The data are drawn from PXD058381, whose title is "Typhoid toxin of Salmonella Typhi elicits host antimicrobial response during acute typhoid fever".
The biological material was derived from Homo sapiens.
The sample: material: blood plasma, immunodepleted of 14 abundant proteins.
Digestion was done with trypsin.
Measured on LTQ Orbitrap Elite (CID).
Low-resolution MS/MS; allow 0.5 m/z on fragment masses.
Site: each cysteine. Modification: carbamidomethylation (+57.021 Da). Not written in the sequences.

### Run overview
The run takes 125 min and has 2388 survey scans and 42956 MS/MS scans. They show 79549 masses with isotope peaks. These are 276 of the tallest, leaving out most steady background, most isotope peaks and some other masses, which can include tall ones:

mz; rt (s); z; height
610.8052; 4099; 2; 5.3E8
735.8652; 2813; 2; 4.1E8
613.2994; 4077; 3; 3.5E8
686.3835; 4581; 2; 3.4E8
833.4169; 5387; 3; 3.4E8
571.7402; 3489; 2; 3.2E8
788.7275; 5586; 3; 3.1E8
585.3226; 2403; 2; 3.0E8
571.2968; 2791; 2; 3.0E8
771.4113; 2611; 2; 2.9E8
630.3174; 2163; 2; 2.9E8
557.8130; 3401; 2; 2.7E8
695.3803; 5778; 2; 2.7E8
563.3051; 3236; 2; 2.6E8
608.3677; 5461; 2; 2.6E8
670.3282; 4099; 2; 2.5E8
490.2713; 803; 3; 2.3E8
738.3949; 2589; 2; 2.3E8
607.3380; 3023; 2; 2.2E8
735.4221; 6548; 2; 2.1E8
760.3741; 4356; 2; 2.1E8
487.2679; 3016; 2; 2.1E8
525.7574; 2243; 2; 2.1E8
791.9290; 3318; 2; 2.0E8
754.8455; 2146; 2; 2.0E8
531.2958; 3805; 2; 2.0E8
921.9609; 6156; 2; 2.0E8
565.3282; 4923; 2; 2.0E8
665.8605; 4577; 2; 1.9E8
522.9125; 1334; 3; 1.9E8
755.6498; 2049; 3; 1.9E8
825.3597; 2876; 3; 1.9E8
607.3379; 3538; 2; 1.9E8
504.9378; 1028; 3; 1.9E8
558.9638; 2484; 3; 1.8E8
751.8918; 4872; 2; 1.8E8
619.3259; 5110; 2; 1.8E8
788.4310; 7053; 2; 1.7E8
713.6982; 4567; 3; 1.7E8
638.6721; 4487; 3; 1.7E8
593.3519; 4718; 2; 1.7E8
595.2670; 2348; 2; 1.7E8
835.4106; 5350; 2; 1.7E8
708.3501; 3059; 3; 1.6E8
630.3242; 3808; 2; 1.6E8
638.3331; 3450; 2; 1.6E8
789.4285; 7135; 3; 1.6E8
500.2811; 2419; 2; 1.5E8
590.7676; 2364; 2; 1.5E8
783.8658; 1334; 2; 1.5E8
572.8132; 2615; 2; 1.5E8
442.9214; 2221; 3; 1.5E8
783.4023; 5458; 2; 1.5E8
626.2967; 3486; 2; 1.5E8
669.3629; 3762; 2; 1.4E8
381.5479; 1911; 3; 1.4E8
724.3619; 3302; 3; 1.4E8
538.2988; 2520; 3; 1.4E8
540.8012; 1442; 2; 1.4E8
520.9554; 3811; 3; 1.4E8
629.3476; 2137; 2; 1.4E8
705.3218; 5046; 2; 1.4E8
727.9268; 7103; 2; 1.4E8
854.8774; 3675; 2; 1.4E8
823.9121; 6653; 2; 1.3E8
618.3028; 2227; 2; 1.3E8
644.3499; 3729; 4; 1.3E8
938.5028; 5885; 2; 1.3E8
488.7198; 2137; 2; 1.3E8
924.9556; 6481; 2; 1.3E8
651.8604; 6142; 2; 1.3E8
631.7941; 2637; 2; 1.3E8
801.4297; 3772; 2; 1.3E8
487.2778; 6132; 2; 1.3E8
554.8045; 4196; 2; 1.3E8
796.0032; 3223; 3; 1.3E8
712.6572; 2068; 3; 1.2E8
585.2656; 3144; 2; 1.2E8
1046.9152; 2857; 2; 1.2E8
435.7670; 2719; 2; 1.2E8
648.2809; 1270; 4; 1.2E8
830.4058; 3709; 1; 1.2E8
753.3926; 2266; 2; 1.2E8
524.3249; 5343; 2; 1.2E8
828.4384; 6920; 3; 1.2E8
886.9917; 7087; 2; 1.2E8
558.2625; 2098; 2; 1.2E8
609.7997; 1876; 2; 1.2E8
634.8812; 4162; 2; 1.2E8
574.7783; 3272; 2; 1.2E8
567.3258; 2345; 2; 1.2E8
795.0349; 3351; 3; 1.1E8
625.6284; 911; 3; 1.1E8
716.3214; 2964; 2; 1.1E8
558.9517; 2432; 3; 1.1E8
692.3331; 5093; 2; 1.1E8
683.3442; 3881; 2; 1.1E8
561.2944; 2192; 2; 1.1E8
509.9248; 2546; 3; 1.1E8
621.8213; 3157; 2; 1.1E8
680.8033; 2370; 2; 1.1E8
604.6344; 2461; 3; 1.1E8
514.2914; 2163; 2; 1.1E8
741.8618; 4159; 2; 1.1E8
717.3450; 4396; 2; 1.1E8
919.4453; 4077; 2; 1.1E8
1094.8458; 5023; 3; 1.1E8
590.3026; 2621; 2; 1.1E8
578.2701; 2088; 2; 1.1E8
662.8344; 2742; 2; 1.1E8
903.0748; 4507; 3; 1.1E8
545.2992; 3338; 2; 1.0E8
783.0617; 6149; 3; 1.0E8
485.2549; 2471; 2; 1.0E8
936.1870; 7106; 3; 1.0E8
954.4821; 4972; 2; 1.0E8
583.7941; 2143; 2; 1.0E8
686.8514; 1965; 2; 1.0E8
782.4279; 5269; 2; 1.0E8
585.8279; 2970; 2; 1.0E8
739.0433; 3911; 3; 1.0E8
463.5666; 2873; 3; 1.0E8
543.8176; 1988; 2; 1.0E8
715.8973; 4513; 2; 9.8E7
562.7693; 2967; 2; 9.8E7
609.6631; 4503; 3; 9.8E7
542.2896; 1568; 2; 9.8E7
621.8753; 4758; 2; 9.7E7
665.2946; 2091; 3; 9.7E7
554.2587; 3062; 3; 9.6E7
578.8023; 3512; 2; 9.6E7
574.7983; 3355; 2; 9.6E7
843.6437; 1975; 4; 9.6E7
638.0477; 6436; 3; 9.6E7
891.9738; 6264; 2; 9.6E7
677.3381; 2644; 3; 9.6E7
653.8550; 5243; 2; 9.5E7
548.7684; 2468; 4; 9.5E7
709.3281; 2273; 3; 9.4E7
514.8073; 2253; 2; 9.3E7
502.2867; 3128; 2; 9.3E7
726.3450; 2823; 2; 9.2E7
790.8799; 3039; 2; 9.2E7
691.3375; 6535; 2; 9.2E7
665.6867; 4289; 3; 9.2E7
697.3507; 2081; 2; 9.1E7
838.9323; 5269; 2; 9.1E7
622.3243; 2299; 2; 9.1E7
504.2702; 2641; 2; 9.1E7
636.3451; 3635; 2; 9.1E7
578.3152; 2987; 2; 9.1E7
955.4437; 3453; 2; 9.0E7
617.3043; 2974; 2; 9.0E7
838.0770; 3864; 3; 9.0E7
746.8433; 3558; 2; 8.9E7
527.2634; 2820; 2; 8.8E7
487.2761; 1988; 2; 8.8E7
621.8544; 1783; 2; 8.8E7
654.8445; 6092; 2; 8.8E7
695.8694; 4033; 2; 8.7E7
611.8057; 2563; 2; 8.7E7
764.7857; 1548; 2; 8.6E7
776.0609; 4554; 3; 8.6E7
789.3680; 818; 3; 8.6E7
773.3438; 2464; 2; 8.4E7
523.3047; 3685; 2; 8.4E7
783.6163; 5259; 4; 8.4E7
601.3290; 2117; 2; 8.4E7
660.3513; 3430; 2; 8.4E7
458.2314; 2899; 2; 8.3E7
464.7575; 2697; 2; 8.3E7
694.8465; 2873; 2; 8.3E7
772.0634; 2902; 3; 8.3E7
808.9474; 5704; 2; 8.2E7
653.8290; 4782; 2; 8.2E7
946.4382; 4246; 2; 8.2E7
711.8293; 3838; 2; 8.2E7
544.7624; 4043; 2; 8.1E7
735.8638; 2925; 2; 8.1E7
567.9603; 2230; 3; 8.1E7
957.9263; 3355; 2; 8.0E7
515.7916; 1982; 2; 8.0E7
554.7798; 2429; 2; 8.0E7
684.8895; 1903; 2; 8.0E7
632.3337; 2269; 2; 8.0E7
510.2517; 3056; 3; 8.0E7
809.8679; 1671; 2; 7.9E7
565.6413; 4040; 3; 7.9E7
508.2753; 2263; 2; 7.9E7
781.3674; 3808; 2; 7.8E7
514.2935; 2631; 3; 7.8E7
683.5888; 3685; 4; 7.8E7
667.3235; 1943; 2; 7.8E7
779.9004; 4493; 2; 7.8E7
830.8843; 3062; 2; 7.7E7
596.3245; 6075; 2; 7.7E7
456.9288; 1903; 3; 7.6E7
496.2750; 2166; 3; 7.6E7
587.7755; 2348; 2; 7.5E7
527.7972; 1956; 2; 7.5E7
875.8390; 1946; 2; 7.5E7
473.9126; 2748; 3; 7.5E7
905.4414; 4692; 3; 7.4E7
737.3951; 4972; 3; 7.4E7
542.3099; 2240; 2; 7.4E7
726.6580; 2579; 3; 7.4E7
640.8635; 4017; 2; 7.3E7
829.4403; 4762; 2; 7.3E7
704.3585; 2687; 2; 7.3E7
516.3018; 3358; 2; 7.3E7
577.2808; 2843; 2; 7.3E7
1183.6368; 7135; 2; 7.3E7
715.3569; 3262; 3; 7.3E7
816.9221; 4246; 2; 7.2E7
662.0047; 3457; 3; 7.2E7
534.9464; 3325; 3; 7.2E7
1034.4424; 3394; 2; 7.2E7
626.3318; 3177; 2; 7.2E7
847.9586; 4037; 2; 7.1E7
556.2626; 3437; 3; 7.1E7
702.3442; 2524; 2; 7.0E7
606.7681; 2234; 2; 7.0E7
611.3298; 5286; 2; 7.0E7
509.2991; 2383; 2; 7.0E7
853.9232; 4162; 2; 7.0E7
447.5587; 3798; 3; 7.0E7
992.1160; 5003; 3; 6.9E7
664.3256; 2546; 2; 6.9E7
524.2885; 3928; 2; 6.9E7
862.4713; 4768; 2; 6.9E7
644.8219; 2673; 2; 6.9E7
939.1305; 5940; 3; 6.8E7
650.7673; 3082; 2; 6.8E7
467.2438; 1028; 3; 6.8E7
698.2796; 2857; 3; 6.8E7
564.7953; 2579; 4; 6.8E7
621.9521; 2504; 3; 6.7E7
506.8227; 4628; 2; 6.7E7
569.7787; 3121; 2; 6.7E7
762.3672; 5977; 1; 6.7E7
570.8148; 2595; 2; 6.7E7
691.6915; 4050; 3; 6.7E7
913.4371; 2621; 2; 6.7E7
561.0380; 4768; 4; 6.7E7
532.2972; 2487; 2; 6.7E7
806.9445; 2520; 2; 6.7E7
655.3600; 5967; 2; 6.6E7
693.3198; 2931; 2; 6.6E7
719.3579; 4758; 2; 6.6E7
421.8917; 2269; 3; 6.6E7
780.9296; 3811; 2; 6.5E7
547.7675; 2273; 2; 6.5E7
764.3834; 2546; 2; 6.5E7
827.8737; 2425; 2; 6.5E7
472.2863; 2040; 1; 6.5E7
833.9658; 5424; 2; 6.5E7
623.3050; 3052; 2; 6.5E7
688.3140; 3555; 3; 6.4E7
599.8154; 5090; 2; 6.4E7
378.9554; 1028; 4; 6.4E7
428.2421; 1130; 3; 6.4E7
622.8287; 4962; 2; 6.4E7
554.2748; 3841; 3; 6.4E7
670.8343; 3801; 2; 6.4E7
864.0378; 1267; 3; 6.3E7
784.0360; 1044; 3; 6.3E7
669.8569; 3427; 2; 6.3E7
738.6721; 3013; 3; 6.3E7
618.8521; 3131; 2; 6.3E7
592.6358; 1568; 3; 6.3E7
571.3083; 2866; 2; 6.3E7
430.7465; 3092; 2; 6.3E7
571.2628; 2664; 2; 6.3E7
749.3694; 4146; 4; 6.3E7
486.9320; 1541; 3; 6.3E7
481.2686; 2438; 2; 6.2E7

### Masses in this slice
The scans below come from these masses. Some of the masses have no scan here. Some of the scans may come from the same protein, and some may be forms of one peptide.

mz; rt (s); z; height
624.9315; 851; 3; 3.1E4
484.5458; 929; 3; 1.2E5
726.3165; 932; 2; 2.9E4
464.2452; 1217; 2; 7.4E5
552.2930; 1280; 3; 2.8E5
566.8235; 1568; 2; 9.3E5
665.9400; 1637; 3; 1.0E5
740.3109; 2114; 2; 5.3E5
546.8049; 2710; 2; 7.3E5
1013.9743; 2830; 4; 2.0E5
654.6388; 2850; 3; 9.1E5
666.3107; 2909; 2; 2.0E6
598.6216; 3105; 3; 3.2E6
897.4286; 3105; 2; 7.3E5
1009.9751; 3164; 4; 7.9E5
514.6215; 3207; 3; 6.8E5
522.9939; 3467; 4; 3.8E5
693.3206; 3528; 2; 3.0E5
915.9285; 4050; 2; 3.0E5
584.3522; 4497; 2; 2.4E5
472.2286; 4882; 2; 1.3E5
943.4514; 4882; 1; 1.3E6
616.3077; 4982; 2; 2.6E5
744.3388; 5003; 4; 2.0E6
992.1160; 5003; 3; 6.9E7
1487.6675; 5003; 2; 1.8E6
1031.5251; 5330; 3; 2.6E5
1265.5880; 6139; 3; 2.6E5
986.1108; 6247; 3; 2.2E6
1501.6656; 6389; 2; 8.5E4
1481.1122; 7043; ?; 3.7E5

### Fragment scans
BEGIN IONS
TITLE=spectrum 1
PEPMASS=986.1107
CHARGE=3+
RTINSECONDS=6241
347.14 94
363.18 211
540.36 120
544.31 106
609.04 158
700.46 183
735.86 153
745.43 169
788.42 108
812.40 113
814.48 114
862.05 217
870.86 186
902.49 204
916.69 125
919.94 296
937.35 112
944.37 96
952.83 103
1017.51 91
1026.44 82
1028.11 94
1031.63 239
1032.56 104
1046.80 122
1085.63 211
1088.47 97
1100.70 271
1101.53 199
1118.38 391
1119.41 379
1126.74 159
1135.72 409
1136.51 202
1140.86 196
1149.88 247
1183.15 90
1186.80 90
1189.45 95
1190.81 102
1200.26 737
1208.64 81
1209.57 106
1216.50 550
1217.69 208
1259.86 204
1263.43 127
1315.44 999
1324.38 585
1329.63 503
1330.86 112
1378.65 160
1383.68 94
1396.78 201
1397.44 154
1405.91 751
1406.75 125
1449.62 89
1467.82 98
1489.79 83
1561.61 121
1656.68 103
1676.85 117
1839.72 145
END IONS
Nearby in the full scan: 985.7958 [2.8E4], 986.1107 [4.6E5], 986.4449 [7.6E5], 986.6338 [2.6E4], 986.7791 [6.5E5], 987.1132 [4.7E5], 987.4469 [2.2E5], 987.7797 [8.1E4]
Suggested sequence: ELSSFID[-18.0106]KGQELCADYSENTFTEYK - 0.40; alternatively E[-18.0106]LSSFIDKGQELCADYSENTFTEYK - 0.15; alternatively ELSS[-18.0106]FIDKGQELCADYSENTFTEYK - 0.10; alternatively ELS[-18.0106]SFIDKGQELCADYSENTFTEYK - 0.10; alternatively something else - 0.25
Peaks accounted for, taking the likeliest candidate:
540.36 → y_4
544.31 → b_10++
609.04 → b_11++
745.43 → b_13++
788.42 → y_6
814.48 → y_13++
862.05 → y_14-H2O++
870.86 → y_14++
902.49 → y_7 or b_8
919.94 → b_16++
1028.11 → y_17++ or b_18++
1031.63 → y_8
1032.56 → y_8 13C
1118.38 → y_9
1126.74 → b_20-H2O++
1135.72 → b_20++
1140.86 → y_19++
1200.26 → b_21-H2O++
1216.50 → b_11
1217.69 → b_11 13C
1259.86 → b_22++
1315.44 → b_23-H2O++
1324.38 → b_23++
1329.63 → b_12
1378.65 → y_11-H2O
1396.78 → y_11 or b_24-H2O++
1405.91 → b_24++
1467.82 → y_12
1489.79 → b_13

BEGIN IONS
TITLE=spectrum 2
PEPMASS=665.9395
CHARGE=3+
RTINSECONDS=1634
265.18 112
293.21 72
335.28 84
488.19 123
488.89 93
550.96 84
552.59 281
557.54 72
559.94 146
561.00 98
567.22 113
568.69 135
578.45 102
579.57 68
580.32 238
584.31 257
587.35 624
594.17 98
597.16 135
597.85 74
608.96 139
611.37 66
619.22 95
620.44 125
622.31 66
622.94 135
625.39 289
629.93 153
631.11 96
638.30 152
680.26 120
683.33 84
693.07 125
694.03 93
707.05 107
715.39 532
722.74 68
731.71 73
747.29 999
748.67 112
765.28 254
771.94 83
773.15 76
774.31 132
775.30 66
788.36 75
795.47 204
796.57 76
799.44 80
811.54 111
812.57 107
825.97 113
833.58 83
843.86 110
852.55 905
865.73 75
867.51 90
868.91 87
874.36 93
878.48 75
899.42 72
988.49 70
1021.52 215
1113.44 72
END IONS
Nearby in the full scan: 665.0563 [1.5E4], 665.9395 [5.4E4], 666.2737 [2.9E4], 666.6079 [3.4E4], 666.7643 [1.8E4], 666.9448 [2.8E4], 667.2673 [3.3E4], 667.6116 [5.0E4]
Suggested sequence: YENCPKDNPMYYCNK - 0.99
Peaks accounted for:
265.18 → a_2
293.21 → b_2
488.19 → y_7++
550.96 → b_9-H2O++
559.94 → b_9++
567.22 → b_4
584.31 → y_4
625.39 → b_10++
707.05 → b_11++
715.39 → y_11++
747.29 → y_5
774.31 → b_6-H2O
788.36 → b_12++
795.47 → y_12++
852.55 → y_13++
878.48 → y_6
1021.52 → b_8

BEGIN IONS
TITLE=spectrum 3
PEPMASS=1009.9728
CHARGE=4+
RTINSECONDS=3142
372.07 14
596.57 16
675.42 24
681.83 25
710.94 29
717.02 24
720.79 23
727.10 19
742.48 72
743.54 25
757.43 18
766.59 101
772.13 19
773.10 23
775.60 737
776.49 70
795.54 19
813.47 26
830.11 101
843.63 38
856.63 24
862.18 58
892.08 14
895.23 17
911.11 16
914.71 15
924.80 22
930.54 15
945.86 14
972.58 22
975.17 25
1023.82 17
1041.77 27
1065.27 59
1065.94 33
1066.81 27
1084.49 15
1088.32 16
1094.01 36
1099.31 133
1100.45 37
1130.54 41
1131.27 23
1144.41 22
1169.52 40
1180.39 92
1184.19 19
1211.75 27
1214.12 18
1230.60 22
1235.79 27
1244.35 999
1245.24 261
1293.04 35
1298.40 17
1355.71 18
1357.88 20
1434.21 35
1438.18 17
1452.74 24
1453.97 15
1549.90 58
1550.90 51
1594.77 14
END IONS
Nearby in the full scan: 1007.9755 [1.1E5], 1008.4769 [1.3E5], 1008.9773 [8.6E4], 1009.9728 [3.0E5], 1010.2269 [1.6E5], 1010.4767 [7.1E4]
Suggested sequence: SLPMDHPDSSQHGPPFEGQSQVQPPPSQEATPLQQEK picked at isotope +1 - 0.55; alternatively SLPMDHPDSSQHGPPFEGQ[+0.9840]SQVQPPPSQEATPLQQEK - 0.10; alternatively SLPMDHPDSSQHGPPFEGQSQ[+0.9840]VQPPPSQEATPLQQEK - 0.05; alternatively SLPMDHPDSSQHGPPFEGQSQVQ[+0.9840]PPPSQEATPLQQEK - 0.05; alternatively something else - 0.25
Peaks accounted for, taking the likeliest candidate:
742.48 → y_6
743.54 → y_6 13C
766.59 → y_14-H2O++
775.60 → y_14++
830.11 → b_23+++
843.63 → y_7
1099.31 → b_31+++
1130.54 → b_21++
1180.39 → b_22++
1244.35 → b_23++
1452.74 → y_13
1549.90 → y_14
1550.90 → y_14 13C

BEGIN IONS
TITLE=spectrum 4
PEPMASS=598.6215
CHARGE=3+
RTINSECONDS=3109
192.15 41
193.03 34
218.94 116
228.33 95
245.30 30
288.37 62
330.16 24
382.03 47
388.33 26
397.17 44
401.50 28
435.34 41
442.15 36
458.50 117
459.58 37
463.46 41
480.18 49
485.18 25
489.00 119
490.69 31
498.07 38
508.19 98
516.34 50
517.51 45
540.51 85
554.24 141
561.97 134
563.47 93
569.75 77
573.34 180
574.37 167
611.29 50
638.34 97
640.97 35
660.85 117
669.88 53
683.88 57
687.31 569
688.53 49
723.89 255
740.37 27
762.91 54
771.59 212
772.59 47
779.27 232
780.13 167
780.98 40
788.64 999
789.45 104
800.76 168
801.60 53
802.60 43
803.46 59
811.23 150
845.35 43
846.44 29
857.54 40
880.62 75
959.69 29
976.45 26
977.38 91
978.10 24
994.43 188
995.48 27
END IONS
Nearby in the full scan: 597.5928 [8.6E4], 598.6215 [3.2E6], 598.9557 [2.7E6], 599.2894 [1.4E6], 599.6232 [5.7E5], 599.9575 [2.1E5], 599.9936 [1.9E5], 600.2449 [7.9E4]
Suggested sequence: SMEDKGMTNINDGLLR - 0.99
Peaks accounted for:
218.94 → b_2
288.37 → y_2
330.16 → b_3-H2O
489.00 → b_9-H2O++
508.19 → y_9++
554.24 → b_10++
573.34 → y_5
611.29 → b_11++
687.31 → y_6
723.89 → y_13++
779.27 → b_7
788.64 → y_14++
994.43 → b_9
995.48 → b_9 13C

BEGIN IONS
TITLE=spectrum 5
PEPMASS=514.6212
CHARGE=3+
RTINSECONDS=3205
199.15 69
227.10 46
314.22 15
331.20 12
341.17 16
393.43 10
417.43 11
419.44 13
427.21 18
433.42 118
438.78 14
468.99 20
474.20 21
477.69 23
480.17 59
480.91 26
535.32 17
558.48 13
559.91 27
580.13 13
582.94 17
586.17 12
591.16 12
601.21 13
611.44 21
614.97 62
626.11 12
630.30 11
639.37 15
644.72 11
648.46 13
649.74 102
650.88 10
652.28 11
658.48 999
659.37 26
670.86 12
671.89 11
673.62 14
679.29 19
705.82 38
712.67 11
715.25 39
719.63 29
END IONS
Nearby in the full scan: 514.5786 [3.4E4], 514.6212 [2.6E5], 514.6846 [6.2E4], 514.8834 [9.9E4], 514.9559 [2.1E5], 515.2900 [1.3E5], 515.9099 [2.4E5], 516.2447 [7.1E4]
Suggested sequence: ILDKVGINYWLAH - 0.75; alternatively something else - 0.25
Peaks accounted for:
199.15 → a_2
433.42 → y_11-H2O+++
658.48 → y_11++ or b_11++
715.25 → y_12++

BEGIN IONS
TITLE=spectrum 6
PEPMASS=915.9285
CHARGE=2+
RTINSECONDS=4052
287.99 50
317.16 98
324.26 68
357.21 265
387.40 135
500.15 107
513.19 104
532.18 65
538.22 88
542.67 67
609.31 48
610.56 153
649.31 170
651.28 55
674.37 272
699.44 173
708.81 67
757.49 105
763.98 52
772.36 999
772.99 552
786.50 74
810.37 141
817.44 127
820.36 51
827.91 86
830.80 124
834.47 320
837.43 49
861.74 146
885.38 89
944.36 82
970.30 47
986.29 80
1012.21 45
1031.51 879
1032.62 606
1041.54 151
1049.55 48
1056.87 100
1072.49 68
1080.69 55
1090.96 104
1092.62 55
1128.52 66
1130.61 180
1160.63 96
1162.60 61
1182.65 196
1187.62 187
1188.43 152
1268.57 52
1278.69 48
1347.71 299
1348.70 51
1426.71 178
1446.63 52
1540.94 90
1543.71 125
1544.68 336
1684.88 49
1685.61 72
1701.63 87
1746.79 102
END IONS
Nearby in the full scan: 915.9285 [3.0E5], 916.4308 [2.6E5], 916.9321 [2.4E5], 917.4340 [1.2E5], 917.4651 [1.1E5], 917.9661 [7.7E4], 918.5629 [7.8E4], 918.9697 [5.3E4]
Suggested sequence: [+27.9949]-CVPVCGVPREPFEEK - 0.85; alternatively something else - 0.15
Peaks accounted for:
287.99 → b_2
357.21 → a_3
649.31 → y_5
674.37 → y_11++
772.36 → y_13++
1031.51 → y_8
1032.62 → y_8 13C
1130.61 → y_9
1182.65 → b_10
1187.62 → y_10
1188.43 → y_10 13C
1347.71 → y_11
1348.70 → y_11 13C
1426.71 → b_12
1446.63 → y_12
1543.71 → y_13
1684.88 → b_14

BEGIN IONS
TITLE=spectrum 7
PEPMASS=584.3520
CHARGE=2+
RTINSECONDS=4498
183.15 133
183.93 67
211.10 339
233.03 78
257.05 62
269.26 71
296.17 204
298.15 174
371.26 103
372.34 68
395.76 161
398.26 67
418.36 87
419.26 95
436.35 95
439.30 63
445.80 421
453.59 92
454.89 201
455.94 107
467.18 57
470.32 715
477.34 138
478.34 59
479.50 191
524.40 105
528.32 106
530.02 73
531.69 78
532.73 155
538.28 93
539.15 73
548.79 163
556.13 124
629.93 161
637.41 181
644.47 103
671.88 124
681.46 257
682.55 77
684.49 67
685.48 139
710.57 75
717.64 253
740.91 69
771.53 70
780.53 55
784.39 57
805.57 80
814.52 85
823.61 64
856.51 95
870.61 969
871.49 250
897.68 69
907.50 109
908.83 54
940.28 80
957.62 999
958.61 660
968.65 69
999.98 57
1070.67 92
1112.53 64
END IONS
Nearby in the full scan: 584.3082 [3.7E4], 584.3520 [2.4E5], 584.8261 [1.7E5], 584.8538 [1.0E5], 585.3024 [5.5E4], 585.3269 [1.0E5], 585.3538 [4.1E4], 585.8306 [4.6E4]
Suggested sequence: PLSPELLGLTK - 0.99
Peaks accounted for:
183.15 → a_2
211.10 → b_2
298.15 → b_3
418.36 → y_4
470.32 → y_9-H2O++
479.50 → y_9++
524.40 → b_5
637.41 → b_6
644.47 → y_6
870.61 → y_8
871.49 → y_8 13C
957.62 → y_9
958.61 → y_9 13C
1070.67 → y_10

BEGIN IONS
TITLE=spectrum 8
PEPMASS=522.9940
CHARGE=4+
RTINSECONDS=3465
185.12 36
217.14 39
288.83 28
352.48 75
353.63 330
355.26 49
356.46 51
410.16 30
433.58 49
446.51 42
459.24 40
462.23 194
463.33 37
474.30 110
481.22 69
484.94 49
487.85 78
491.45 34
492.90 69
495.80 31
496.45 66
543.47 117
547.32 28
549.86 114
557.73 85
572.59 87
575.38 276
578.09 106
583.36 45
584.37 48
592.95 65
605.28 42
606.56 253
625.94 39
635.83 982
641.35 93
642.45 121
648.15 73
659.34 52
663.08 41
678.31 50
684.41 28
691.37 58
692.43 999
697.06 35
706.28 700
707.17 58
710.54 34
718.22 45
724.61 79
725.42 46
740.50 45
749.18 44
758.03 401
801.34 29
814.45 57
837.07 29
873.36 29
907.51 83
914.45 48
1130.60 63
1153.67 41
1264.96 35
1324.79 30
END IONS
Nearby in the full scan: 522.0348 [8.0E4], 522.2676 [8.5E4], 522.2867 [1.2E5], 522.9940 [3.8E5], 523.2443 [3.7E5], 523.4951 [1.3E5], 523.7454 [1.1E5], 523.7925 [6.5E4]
Suggested sequence: QASGDSCGAPGPANISGRMQK - 0.90
Peaks accounted for:
353.63 → y_6++ or b_7++
459.24 → b_5
462.23 → y_14+++
543.47 → b_12++
635.83 → b_14++
692.43 → y_14++ or b_15++
706.28 → y_6 or b_7
873.36 → y_17++

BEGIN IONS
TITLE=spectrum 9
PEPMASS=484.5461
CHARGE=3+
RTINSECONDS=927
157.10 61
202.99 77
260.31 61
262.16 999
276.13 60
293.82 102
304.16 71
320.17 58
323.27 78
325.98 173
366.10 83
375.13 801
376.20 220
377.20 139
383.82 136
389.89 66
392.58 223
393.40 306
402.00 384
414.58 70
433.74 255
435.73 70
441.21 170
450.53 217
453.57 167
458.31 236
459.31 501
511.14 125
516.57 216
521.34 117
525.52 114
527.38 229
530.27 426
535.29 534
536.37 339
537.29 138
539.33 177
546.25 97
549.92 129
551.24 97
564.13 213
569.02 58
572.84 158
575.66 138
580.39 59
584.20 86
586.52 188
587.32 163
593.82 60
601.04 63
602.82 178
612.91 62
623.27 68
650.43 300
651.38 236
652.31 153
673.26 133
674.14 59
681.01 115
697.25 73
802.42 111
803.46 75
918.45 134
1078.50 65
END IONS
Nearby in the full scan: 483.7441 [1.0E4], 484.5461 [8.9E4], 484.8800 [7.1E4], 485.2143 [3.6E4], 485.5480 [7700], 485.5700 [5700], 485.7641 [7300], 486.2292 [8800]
Suggested sequence: TFHEASEDCISR - 0.99
Peaks accounted for:
157.10 → y_1-H2O
262.16 → y_2
293.82 → b_5++
325.98 → y_5++
375.13 → y_3
376.20 → y_3 13C
402.00 → b_7++ or y_10+++
433.74 → y_7++
459.31 → b_8++
530.27 → b_9-H2O++
535.29 → y_4
539.33 → b_9++
650.43 → y_5
673.26 → b_6
674.14 → b_6 13C
802.42 → b_7

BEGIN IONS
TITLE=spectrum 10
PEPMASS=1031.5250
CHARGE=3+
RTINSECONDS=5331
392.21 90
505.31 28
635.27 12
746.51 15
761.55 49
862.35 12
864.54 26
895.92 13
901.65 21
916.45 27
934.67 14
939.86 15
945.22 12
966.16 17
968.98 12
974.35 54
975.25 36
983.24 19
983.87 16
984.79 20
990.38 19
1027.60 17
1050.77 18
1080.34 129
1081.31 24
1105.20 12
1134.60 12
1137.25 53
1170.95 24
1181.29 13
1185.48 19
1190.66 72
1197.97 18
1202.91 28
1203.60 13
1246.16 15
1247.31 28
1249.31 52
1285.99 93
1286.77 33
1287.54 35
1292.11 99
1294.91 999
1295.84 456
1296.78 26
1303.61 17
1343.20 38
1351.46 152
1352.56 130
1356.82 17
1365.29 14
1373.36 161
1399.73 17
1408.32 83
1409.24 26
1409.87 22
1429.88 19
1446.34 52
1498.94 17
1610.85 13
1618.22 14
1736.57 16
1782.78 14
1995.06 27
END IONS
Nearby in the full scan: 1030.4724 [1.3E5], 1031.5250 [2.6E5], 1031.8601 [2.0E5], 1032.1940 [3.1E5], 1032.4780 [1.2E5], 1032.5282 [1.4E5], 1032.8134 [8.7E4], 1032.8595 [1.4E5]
Suggested sequence: [+27.9949]-IHILPSMNPDGYEVAAAQGPNKPGYLVGR - 0.40; alternatively something else - 0.60
Peaks accounted for:
392.21 → b_3
505.31 → b_4
761.55 → y_7
916.45 → b_8-H2O
974.35 → y_19++
1080.34 → y_21++
1137.25 → y_22++
1202.91 → y_23++
1285.99 → y_12 or y_25-H2O++
1294.91 → y_25++
1351.46 → y_26++

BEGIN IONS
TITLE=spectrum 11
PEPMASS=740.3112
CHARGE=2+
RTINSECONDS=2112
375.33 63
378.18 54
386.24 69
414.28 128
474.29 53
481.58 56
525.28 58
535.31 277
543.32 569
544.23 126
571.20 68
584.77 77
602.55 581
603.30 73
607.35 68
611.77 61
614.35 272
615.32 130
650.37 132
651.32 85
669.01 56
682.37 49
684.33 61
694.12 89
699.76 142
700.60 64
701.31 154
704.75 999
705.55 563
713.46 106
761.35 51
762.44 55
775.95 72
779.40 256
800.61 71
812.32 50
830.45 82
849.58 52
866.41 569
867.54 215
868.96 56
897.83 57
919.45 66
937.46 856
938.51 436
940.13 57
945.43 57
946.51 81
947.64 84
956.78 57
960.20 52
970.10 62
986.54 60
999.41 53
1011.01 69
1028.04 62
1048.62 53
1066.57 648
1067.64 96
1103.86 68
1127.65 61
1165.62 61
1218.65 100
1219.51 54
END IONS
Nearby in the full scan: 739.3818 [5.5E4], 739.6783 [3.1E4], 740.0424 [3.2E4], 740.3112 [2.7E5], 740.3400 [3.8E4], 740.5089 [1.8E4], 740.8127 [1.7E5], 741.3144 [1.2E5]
Against scan 9, this peptide measures about 27.99 Da heavier. The peaks in common include that scan's y_3, y_4 and y_5. Moved by the same mass: scan 9's b_6 to 701.31, b_7 to 830.45.
Suggested sequence: [+27.9949]-TFHEASEDCISR - 0.85; alternatively something else - 0.15
Peaks accounted for:
375.33 → y_3
386.24 → a_3
414.28 → b_3
525.28 → b_4-H2O
535.31 → y_4
543.32 → b_4
544.23 → b_4 13C
602.55 → y_10++
614.35 → b_5
615.32 → b_5 13C
650.37 → y_5
701.31 → b_6
761.35 → y_6-H2O
762.44 → y_6-NH3
779.40 → y_6
812.32 → b_7-H2O
830.45 → b_7
866.41 → y_7
867.54 → y_7 13C
919.45 → y_8-H2O
937.46 → y_8
938.51 → y_8 13C
945.43 → b_8
1066.57 → y_9
1067.64 → y_9 13C
1218.65 → b_10
1219.51 → b_10 13C

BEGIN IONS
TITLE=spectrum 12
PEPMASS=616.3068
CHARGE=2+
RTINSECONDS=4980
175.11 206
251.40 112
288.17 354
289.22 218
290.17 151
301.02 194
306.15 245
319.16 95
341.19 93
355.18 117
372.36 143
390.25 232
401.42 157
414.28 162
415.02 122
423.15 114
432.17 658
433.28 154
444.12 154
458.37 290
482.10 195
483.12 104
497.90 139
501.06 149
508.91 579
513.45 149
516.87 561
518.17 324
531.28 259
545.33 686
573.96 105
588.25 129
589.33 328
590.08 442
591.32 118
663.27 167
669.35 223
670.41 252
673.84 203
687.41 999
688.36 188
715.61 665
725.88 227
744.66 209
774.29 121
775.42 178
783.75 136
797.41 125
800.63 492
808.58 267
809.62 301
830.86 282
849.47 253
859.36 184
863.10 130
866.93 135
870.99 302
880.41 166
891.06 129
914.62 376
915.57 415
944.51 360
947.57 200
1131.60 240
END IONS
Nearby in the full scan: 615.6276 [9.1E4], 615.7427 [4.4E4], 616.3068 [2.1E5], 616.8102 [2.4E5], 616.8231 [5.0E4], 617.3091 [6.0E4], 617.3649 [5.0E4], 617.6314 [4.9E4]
Against scan 4, the neutral mass is about 562.24 Da lighter. The peaks in common include that scan's y_2 and y_6. Moved by the same mass: that scan's b_9 to 432.17 (b_4 here).
Suggested sequence: [+27.9949]-GMTNINDGLLR - 0.90
Peaks accounted for:
175.11 → y_1
288.17 → y_2
401.42 → y_3
414.28 → b_4-H2O
432.17 → b_4
433.28 → b_4 13C
458.37 → y_4
545.33 → b_5
573.96 → y_10++
670.41 → y_6-NH3
687.41 → y_6
688.36 → y_6 13C
774.29 → b_7
800.63 → y_7
914.62 → y_8
944.51 → b_9

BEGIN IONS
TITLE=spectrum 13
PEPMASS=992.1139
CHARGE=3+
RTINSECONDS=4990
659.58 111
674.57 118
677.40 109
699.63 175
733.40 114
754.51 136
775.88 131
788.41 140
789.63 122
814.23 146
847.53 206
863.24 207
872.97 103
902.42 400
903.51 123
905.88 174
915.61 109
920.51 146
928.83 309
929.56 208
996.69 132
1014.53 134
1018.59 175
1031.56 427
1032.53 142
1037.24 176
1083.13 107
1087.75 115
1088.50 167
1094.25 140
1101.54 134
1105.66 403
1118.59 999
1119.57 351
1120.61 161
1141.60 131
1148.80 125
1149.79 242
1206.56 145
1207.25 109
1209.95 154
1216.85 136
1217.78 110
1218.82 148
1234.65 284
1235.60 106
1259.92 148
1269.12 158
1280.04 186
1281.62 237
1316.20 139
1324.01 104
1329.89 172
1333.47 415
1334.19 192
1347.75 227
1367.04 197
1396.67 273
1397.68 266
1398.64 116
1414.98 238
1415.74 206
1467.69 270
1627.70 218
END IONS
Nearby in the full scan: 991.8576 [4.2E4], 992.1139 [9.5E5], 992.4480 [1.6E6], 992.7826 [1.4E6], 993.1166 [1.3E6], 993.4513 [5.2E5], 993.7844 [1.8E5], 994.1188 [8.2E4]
Suggested sequence: ELSSFIDKGQELCADYSENTFTEYK - 0.99
Peaks accounted for:
674.57 → b_12++
677.40 → b_6
754.51 → b_13++
788.41 → y_6
847.53 → b_15++
902.42 → y_7
920.51 → b_8
928.83 → b_16++
1014.53 → y_8-NH3
1031.56 → y_8
1032.53 → y_8 13C
1037.24 → b_18++
1094.25 → b_19++
1101.54 → y_9-NH3
1105.66 → b_10
1118.59 → y_9
1119.57 → y_9 13C
1149.79 → y_19++
1234.65 → b_11
1235.60 → b_11 13C
1281.62 → y_10
1333.47 → b_23++
1347.75 → b_12
1396.67 → y_11
1397.68 → y_11 13C
1467.69 → y_12
1627.70 → y_13

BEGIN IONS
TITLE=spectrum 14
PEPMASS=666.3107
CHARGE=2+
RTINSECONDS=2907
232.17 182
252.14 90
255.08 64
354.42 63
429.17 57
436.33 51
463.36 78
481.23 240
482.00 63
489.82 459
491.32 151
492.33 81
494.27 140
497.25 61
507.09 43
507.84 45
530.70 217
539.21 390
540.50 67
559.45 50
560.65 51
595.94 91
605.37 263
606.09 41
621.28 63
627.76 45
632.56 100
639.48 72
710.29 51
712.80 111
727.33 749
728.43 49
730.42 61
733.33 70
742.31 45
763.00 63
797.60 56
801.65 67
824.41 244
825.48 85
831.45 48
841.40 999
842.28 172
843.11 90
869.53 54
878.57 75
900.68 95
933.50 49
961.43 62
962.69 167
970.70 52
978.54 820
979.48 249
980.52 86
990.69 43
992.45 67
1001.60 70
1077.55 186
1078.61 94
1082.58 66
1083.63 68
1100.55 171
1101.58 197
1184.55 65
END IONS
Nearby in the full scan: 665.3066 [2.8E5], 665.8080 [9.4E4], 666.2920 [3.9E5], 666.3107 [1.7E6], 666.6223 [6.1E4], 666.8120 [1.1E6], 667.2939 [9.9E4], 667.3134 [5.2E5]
Suggested sequence: [+27.9949]-LIVHNGYCDGR - 0.85; alternatively something else - 0.15
Peaks accounted for:
232.17 → y_2
255.08 → b_2
354.42 → b_3
463.36 → a_4
489.82 → y_8++
491.32 → b_4
539.21 → y_9++
595.94 → y_10++
605.37 → b_5
710.29 → y_6-NH3
727.33 → y_6
728.43 → y_6 13C
824.41 → y_7-NH3
825.48 → b_7
841.40 → y_7
842.28 → y_7 13C
961.43 → y_8-NH3
978.54 → y_8
979.48 → y_8 13C
1077.55 → y_9
1078.61 → y_9 13C
1082.58 → b_9-H2O
1083.63 → b_9-NH3
1100.55 → b_9

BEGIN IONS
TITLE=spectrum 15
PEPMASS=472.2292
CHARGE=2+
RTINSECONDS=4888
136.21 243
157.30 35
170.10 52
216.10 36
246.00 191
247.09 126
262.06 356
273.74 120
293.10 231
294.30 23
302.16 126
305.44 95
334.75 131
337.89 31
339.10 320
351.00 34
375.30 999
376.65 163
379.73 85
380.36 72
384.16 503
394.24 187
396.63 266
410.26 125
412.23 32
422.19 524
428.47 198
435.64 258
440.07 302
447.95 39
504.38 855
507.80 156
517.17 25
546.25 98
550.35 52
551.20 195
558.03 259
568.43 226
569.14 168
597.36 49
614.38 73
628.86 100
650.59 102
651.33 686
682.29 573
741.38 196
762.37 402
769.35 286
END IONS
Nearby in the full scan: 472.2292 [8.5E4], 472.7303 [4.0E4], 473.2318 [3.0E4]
Suggested sequence: [+27.9949]-YTFELSR - 0.90
Peaks accounted for:
136.21 → imm Y
262.06 → y_2
293.10 → b_2
375.30 → y_3
376.65 → y_6++
412.23 → a_3
422.19 → b_3-H2O
440.07 → b_3
504.38 → y_4
551.20 → b_4-H2O
569.14 → b_4
651.33 → y_5
682.29 → b_5
769.35 → b_6

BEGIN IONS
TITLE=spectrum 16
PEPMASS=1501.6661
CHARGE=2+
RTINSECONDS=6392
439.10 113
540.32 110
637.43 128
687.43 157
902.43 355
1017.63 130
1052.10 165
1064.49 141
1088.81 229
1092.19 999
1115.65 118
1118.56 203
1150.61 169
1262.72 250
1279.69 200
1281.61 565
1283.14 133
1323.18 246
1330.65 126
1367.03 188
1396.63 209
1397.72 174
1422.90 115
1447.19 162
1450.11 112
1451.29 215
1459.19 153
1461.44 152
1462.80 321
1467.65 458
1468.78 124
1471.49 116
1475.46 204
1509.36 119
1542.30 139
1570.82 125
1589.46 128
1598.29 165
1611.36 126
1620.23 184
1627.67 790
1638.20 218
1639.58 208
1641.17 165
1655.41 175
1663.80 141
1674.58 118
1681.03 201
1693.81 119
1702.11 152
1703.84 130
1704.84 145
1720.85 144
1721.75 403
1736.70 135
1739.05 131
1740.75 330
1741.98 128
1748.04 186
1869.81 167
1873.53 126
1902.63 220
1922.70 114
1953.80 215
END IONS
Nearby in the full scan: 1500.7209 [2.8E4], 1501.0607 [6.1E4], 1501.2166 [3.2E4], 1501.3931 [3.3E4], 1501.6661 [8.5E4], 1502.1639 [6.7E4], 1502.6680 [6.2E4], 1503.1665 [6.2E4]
Relative to scan 13, the neutral mass is about 28.00 Da heavier. Recurring here: that scan's y_7, y_9, y_10, y_11, y_12 and y_13. Shifted by that mass: scan 13's b_11 to 1262.72.
Suggested sequence: [+27.9949]-ELSSFIDKGQELCADYSENTFTEYK - 0.80; alternatively something else - 0.20
Peaks accounted for:
439.10 → y_3
540.32 → y_4
687.43 → y_5 or b_6-H2O
902.43 → y_7
1092.19 → y_18++
1115.65 → b_10-H2O
1118.56 → y_9
1262.72 → b_11
1279.69 → y_21++
1281.61 → y_10
1323.18 → y_22++
1396.63 → y_11
1397.72 → y_11 13C
1467.65 → y_12
1468.78 → y_12 13C
1627.67 → y_13
1693.81 → a_15
1703.84 → b_15-H2O
1704.84 → b_15-H2O 13C
1721.75 → b_15
1740.75 → y_14
1869.81 → y_15
1953.80 → b_17-H2O

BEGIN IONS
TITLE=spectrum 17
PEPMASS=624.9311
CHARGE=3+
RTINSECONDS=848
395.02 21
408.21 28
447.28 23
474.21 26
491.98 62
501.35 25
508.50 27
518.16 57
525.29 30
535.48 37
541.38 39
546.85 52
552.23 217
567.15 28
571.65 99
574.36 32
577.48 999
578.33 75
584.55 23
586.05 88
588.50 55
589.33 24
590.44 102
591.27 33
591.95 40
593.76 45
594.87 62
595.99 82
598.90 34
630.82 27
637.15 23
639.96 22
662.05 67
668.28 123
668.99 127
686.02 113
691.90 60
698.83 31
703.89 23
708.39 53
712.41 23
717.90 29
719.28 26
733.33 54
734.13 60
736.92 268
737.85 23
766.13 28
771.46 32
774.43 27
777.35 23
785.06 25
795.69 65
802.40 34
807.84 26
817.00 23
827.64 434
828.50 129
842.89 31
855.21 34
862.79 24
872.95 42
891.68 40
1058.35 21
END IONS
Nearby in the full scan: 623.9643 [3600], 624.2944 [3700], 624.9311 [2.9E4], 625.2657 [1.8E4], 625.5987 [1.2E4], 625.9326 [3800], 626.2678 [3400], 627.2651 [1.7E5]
Suggested sequence: [+27.9949]-DPCHGVTCRPQETCK - 0.85; alternatively something else - 0.15
Peaks accounted for:
408.21 → y_3
577.48 → y_14+++
590.44 → y_9++
595.99 → b_10-H2O++
668.28 → y_11++
668.99 → b_11++
736.92 → y_12++

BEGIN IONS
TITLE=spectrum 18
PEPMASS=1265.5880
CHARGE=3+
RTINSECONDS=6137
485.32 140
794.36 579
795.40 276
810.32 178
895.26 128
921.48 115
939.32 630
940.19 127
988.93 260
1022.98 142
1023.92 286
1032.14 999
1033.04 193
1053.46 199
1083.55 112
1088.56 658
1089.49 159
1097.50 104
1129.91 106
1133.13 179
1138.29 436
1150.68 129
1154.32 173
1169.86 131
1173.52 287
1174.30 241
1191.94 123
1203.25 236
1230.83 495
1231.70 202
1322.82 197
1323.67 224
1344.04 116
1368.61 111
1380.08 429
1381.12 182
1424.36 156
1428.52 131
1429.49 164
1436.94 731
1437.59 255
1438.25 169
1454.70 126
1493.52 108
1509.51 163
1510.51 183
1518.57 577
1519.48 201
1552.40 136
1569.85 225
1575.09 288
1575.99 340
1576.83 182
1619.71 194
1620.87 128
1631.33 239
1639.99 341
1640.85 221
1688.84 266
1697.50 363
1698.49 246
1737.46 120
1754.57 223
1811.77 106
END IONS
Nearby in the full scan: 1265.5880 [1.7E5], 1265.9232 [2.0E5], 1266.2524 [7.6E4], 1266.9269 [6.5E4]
Suggested sequence: GMVLDENYNNLANAVISVSGINHDVTSGDHGDYFR picked at isotope +1 - 0.70; alternatively GMVLDENYNN[+0.9840]LANAVISVSGINHDVTSGDHGDYFR - 0.05; alternatively GMVLDENYNNLAN[+0.9840]AVISVSGINHDVTSGDHGDYFR - 0.05; alternatively something else - 0.20
Peaks accounted for, taking the likeliest candidate:
485.32 → y_3
794.36 → y_6
795.40 → y_6 13C
939.32 → y_17++
988.93 → y_18++
1032.14 → y_19++
1053.46 → y_9
1138.29 → y_21++
1150.68 → b_10
1154.32 → y_10
1169.86 → y_32+++
1173.52 → y_22++
1230.83 → y_23++
1322.82 → y_25++
1368.61 → y_12
1380.08 → y_26++
1436.94 → y_27++
1518.57 → y_28++
1575.09 → y_29++
1619.71 → y_14
1620.87 → y_14 13C
1639.99 → y_30++
1697.50 → y_31++

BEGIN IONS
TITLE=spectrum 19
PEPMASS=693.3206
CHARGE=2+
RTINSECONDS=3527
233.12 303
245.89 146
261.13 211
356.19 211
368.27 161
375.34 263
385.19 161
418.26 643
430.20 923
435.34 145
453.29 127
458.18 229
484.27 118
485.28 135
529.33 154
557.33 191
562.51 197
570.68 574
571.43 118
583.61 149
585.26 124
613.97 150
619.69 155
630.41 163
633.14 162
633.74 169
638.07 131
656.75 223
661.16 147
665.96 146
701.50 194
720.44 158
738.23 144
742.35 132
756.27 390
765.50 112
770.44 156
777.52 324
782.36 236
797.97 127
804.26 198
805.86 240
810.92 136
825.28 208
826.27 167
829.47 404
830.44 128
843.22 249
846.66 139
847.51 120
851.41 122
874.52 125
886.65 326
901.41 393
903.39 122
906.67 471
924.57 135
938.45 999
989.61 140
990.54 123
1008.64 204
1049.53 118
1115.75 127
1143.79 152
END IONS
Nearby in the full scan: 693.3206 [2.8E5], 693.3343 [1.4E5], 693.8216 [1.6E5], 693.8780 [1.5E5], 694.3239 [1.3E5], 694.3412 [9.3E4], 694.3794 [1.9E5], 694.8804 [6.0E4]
Suggested sequence: [+27.9949]-GCPDVQASLPDAK - 0.90
Peaks accounted for:
245.89 → b_2
430.20 → y_4
458.18 → b_4
529.33 → a_5
557.33 → b_5
570.68 → y_11++
630.41 → y_6
701.50 → y_7
738.23 → b_7-H2O
756.27 → b_7
825.28 → b_8-H2O
829.47 → y_8
830.44 → y_8 13C
843.22 → b_8
938.45 → b_9-H2O

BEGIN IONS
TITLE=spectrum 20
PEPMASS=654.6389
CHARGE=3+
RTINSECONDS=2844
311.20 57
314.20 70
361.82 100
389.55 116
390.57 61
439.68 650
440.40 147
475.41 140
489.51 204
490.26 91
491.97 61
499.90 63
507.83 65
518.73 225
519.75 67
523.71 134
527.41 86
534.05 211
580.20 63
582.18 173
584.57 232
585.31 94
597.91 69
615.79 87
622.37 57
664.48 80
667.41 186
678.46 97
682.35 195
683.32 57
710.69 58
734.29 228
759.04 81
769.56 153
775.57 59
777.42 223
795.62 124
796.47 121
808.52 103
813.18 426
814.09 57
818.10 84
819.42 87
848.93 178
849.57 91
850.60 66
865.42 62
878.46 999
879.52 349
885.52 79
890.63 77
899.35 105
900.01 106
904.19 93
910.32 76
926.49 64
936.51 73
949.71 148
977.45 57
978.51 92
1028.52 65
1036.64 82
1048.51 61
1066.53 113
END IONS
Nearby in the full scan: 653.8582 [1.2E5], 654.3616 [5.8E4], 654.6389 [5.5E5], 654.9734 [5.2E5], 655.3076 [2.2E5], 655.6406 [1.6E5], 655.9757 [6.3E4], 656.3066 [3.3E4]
Suggested sequence: [+27.9949]-HTASAWLMSAPNSGPHNR - 0.85; alternatively something else - 0.15
Peaks accounted for:
439.68 → y_8++
475.41 → y_9++
534.05 → b_10-H2O++
584.57 → y_11++
664.48 → b_6-H2O
667.41 → y_6
682.35 → b_6
683.32 → b_6 13C
734.29 → y_13++
777.42 → b_7-H2O
795.62 → b_7
813.18 → y_15++
878.46 → y_8
879.52 → y_8 13C
899.35 → y_17++
926.49 → b_8
949.71 → y_9
1036.64 → y_10

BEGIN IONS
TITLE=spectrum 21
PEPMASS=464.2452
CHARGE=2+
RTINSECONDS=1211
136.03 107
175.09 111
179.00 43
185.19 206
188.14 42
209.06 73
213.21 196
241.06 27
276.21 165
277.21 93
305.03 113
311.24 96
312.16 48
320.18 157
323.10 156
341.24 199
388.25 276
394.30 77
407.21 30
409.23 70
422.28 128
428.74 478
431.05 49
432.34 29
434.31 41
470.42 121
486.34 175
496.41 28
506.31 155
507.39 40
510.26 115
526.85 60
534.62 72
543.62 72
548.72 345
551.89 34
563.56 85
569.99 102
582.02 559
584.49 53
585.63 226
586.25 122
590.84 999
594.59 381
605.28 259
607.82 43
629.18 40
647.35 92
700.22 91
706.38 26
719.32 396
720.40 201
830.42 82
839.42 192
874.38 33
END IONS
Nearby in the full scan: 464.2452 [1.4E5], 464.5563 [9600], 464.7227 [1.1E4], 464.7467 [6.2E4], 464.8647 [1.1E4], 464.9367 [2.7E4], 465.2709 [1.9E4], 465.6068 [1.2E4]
Suggested sequence: AHNVVTMR - 0.99
Peaks accounted for:
175.09 → y_1
209.06 → b_2
305.03 → b_3-H2O
323.10 → b_3
407.21 → y_3
422.28 → b_4
428.74 → y_7++
506.31 → y_4
507.39 → y_4 13C
605.28 → y_5
719.32 → y_6
720.40 → y_6 13C
839.42 → y_7-NH3

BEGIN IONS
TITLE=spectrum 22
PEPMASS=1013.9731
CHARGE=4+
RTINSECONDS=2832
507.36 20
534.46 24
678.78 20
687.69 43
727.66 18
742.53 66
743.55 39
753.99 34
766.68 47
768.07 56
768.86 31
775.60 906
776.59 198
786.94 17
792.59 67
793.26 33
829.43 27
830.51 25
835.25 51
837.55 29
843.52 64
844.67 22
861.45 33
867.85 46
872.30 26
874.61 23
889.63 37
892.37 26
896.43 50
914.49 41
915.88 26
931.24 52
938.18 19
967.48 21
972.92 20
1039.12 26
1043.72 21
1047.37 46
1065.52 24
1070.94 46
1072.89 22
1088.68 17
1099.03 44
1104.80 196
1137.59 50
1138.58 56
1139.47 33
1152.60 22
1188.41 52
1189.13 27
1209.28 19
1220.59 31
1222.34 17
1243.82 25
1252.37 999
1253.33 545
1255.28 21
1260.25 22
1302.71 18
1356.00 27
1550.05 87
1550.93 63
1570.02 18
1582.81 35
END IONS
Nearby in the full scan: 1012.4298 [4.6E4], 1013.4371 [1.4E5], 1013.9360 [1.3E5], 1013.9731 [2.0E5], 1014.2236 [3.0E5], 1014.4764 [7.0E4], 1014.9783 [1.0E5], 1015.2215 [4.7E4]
Suggested sequence: SLPM[+15.9949]DHPDSSQHGPPFEGQSQVQPPPSQEATPLQQEK picked at isotope +1 - 0.85; alternatively something else - 0.15
Peaks accounted for:
742.53 → y_6
743.55 → y_6 13C
775.60 → y_14++
843.52 → y_7
844.67 → y_7 13C
914.49 → y_8
1043.72 → y_9
1138.58 → b_21++
1252.37 → b_23++
1550.05 → y_14
1550.93 → y_14 13C
1582.81 → b_15-NH3

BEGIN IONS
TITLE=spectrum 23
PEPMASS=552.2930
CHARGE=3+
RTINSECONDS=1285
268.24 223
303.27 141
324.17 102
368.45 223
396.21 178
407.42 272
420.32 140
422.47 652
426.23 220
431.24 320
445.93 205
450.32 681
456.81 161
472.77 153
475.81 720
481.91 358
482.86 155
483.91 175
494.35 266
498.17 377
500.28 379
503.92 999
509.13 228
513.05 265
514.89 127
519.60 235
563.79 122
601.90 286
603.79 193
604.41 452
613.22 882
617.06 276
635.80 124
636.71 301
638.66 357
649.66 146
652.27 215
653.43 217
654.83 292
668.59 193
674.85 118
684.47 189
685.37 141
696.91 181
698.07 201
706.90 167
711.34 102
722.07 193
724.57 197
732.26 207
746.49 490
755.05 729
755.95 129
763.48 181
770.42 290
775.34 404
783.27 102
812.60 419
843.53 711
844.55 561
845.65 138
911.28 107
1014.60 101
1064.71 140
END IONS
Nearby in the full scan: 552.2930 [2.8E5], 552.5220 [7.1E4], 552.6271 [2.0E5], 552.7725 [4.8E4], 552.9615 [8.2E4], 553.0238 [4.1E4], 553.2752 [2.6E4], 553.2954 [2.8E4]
Suggested sequence: [+27.9949]-KGHVSFKPSLDQQR - 0.45; alternatively KGHVSFK[+27.9949]PSLDQQR - 0.15; alternatively KGHVS[+27.9949]FKPSLDQQR - 0.15; alternatively K[+27.9949]GHVSFKPSLDQQR - 0.15
Peaks accounted for, taking the likeliest candidate:
303.27 → y_2
422.47 → y_7++
431.24 → y_3
450.32 → b_4
613.22 → b_11++
684.47 → b_6
746.49 → y_6
812.60 → b_7
843.53 → y_7

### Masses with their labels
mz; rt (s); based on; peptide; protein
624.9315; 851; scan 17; [+27.9949]-DPCHGVTCRPQETCK; FCGBP
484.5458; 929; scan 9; TFHEASEDCISR; CLEC3B
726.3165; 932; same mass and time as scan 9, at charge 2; TFHEASEDCISR; CLEC3B
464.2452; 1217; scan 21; AHNVVTMR; ITIH3
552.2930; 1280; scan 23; [+27.9949]-KGHVSFKPSLDQQR (site uncertain); ITIH3
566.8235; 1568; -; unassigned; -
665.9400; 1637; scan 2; YENCPKDNPMYYCNK; ATRN
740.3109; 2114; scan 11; [+27.9949]-TFHEASEDCISR; CLEC3B
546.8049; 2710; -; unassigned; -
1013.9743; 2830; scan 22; SLPM[+15.9949]DHPDSSQHGPPFEGQSQVQPPPSQEATPLQQEK picked at isotope +1; ECM1
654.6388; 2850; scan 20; [+27.9949]-HTASAWLMSAPNSGPHNR; PGLYRP2
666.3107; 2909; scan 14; [+27.9949]-LIVHNGYCDGR; RBP4
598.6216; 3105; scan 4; SMEDKGMTNINDGLLR; ITIH3
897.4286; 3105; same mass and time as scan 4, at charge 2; SMEDKGMTNINDGLLR; ITIH3
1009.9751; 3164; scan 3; SLPMDHPDSSQHGPPFEGQSQVQPPPSQEATPLQQEK picked at isotope +1 (uncertain); ECM1, if the peptide is right
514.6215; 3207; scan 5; ILDKVGINYWLAH (uncertain); LALBA of Bos taurus, a contaminant, if the peptide is right
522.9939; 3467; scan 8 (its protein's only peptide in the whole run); QASGDSCGAPGPANISGRMQK; SPPL3 (rests on one peptide)
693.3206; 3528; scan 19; [+27.9949]-GCPDVQASLPDAK; PGLYRP2
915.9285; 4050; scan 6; [+27.9949]-CVPVCGVPREPFEEK; C1S
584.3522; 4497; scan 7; PLSPELLGLTK; PGLYRP2
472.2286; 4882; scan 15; [+27.9949]-YTFELSR; GC
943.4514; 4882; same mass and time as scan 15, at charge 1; [+27.9949]-YTFELSR; GC
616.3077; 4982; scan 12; [+27.9949]-GMTNINDGLLR; ITIH3
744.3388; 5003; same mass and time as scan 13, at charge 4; ELSSFIDKGQELCADYSENTFTEYK; GC
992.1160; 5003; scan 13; ELSSFIDKGQELCADYSENTFTEYK; GC
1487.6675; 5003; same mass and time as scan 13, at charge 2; ELSSFIDKGQELCADYSENTFTEYK; GC
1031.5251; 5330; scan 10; [+27.9949]-IHILPSMNPDGYEVAAAQGPNKPGYLVGR (only a guess); CPN1, if the peptide is right
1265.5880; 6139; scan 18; GMVLDENYNNLANAVISVSGINHDVTSGDHGDYFR picked at isotope +1 (modification uncertain); CPN1
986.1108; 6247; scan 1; ELSSFID[-18.0106]KGQELCADYSENTFTEYK (only a guess); GC, if the peptide is right
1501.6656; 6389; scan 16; [+27.9949]-ELSSFIDKGQELCADYSENTFTEYK (uncertain); GC, if the peptide is right
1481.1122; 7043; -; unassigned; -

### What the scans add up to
- Scans 4, 12, 21 and 23: 4 peptides of Inter-alpha-trypsin inhibitor heavy chain H3 (ITIH3, Q06033). These scans cover residues 59-66, 221-234 and 353-368 of its 890 residues.
- Scans 7, 19 and 20: 3 peptides of N-acetylmuramoyl-L-alanine amidase (PGLYRP2, Q96PD5). These scans cover residues 48-65, 85-95 and 195-207 of its 576 residues.
- Scans 13 and 15: 2 peptides of Vitamin D-binding protein (GC, P02774). These scans cover residues 346-352 and 395-419 of its 474 residues. Scans 1 and 16 may belong here too.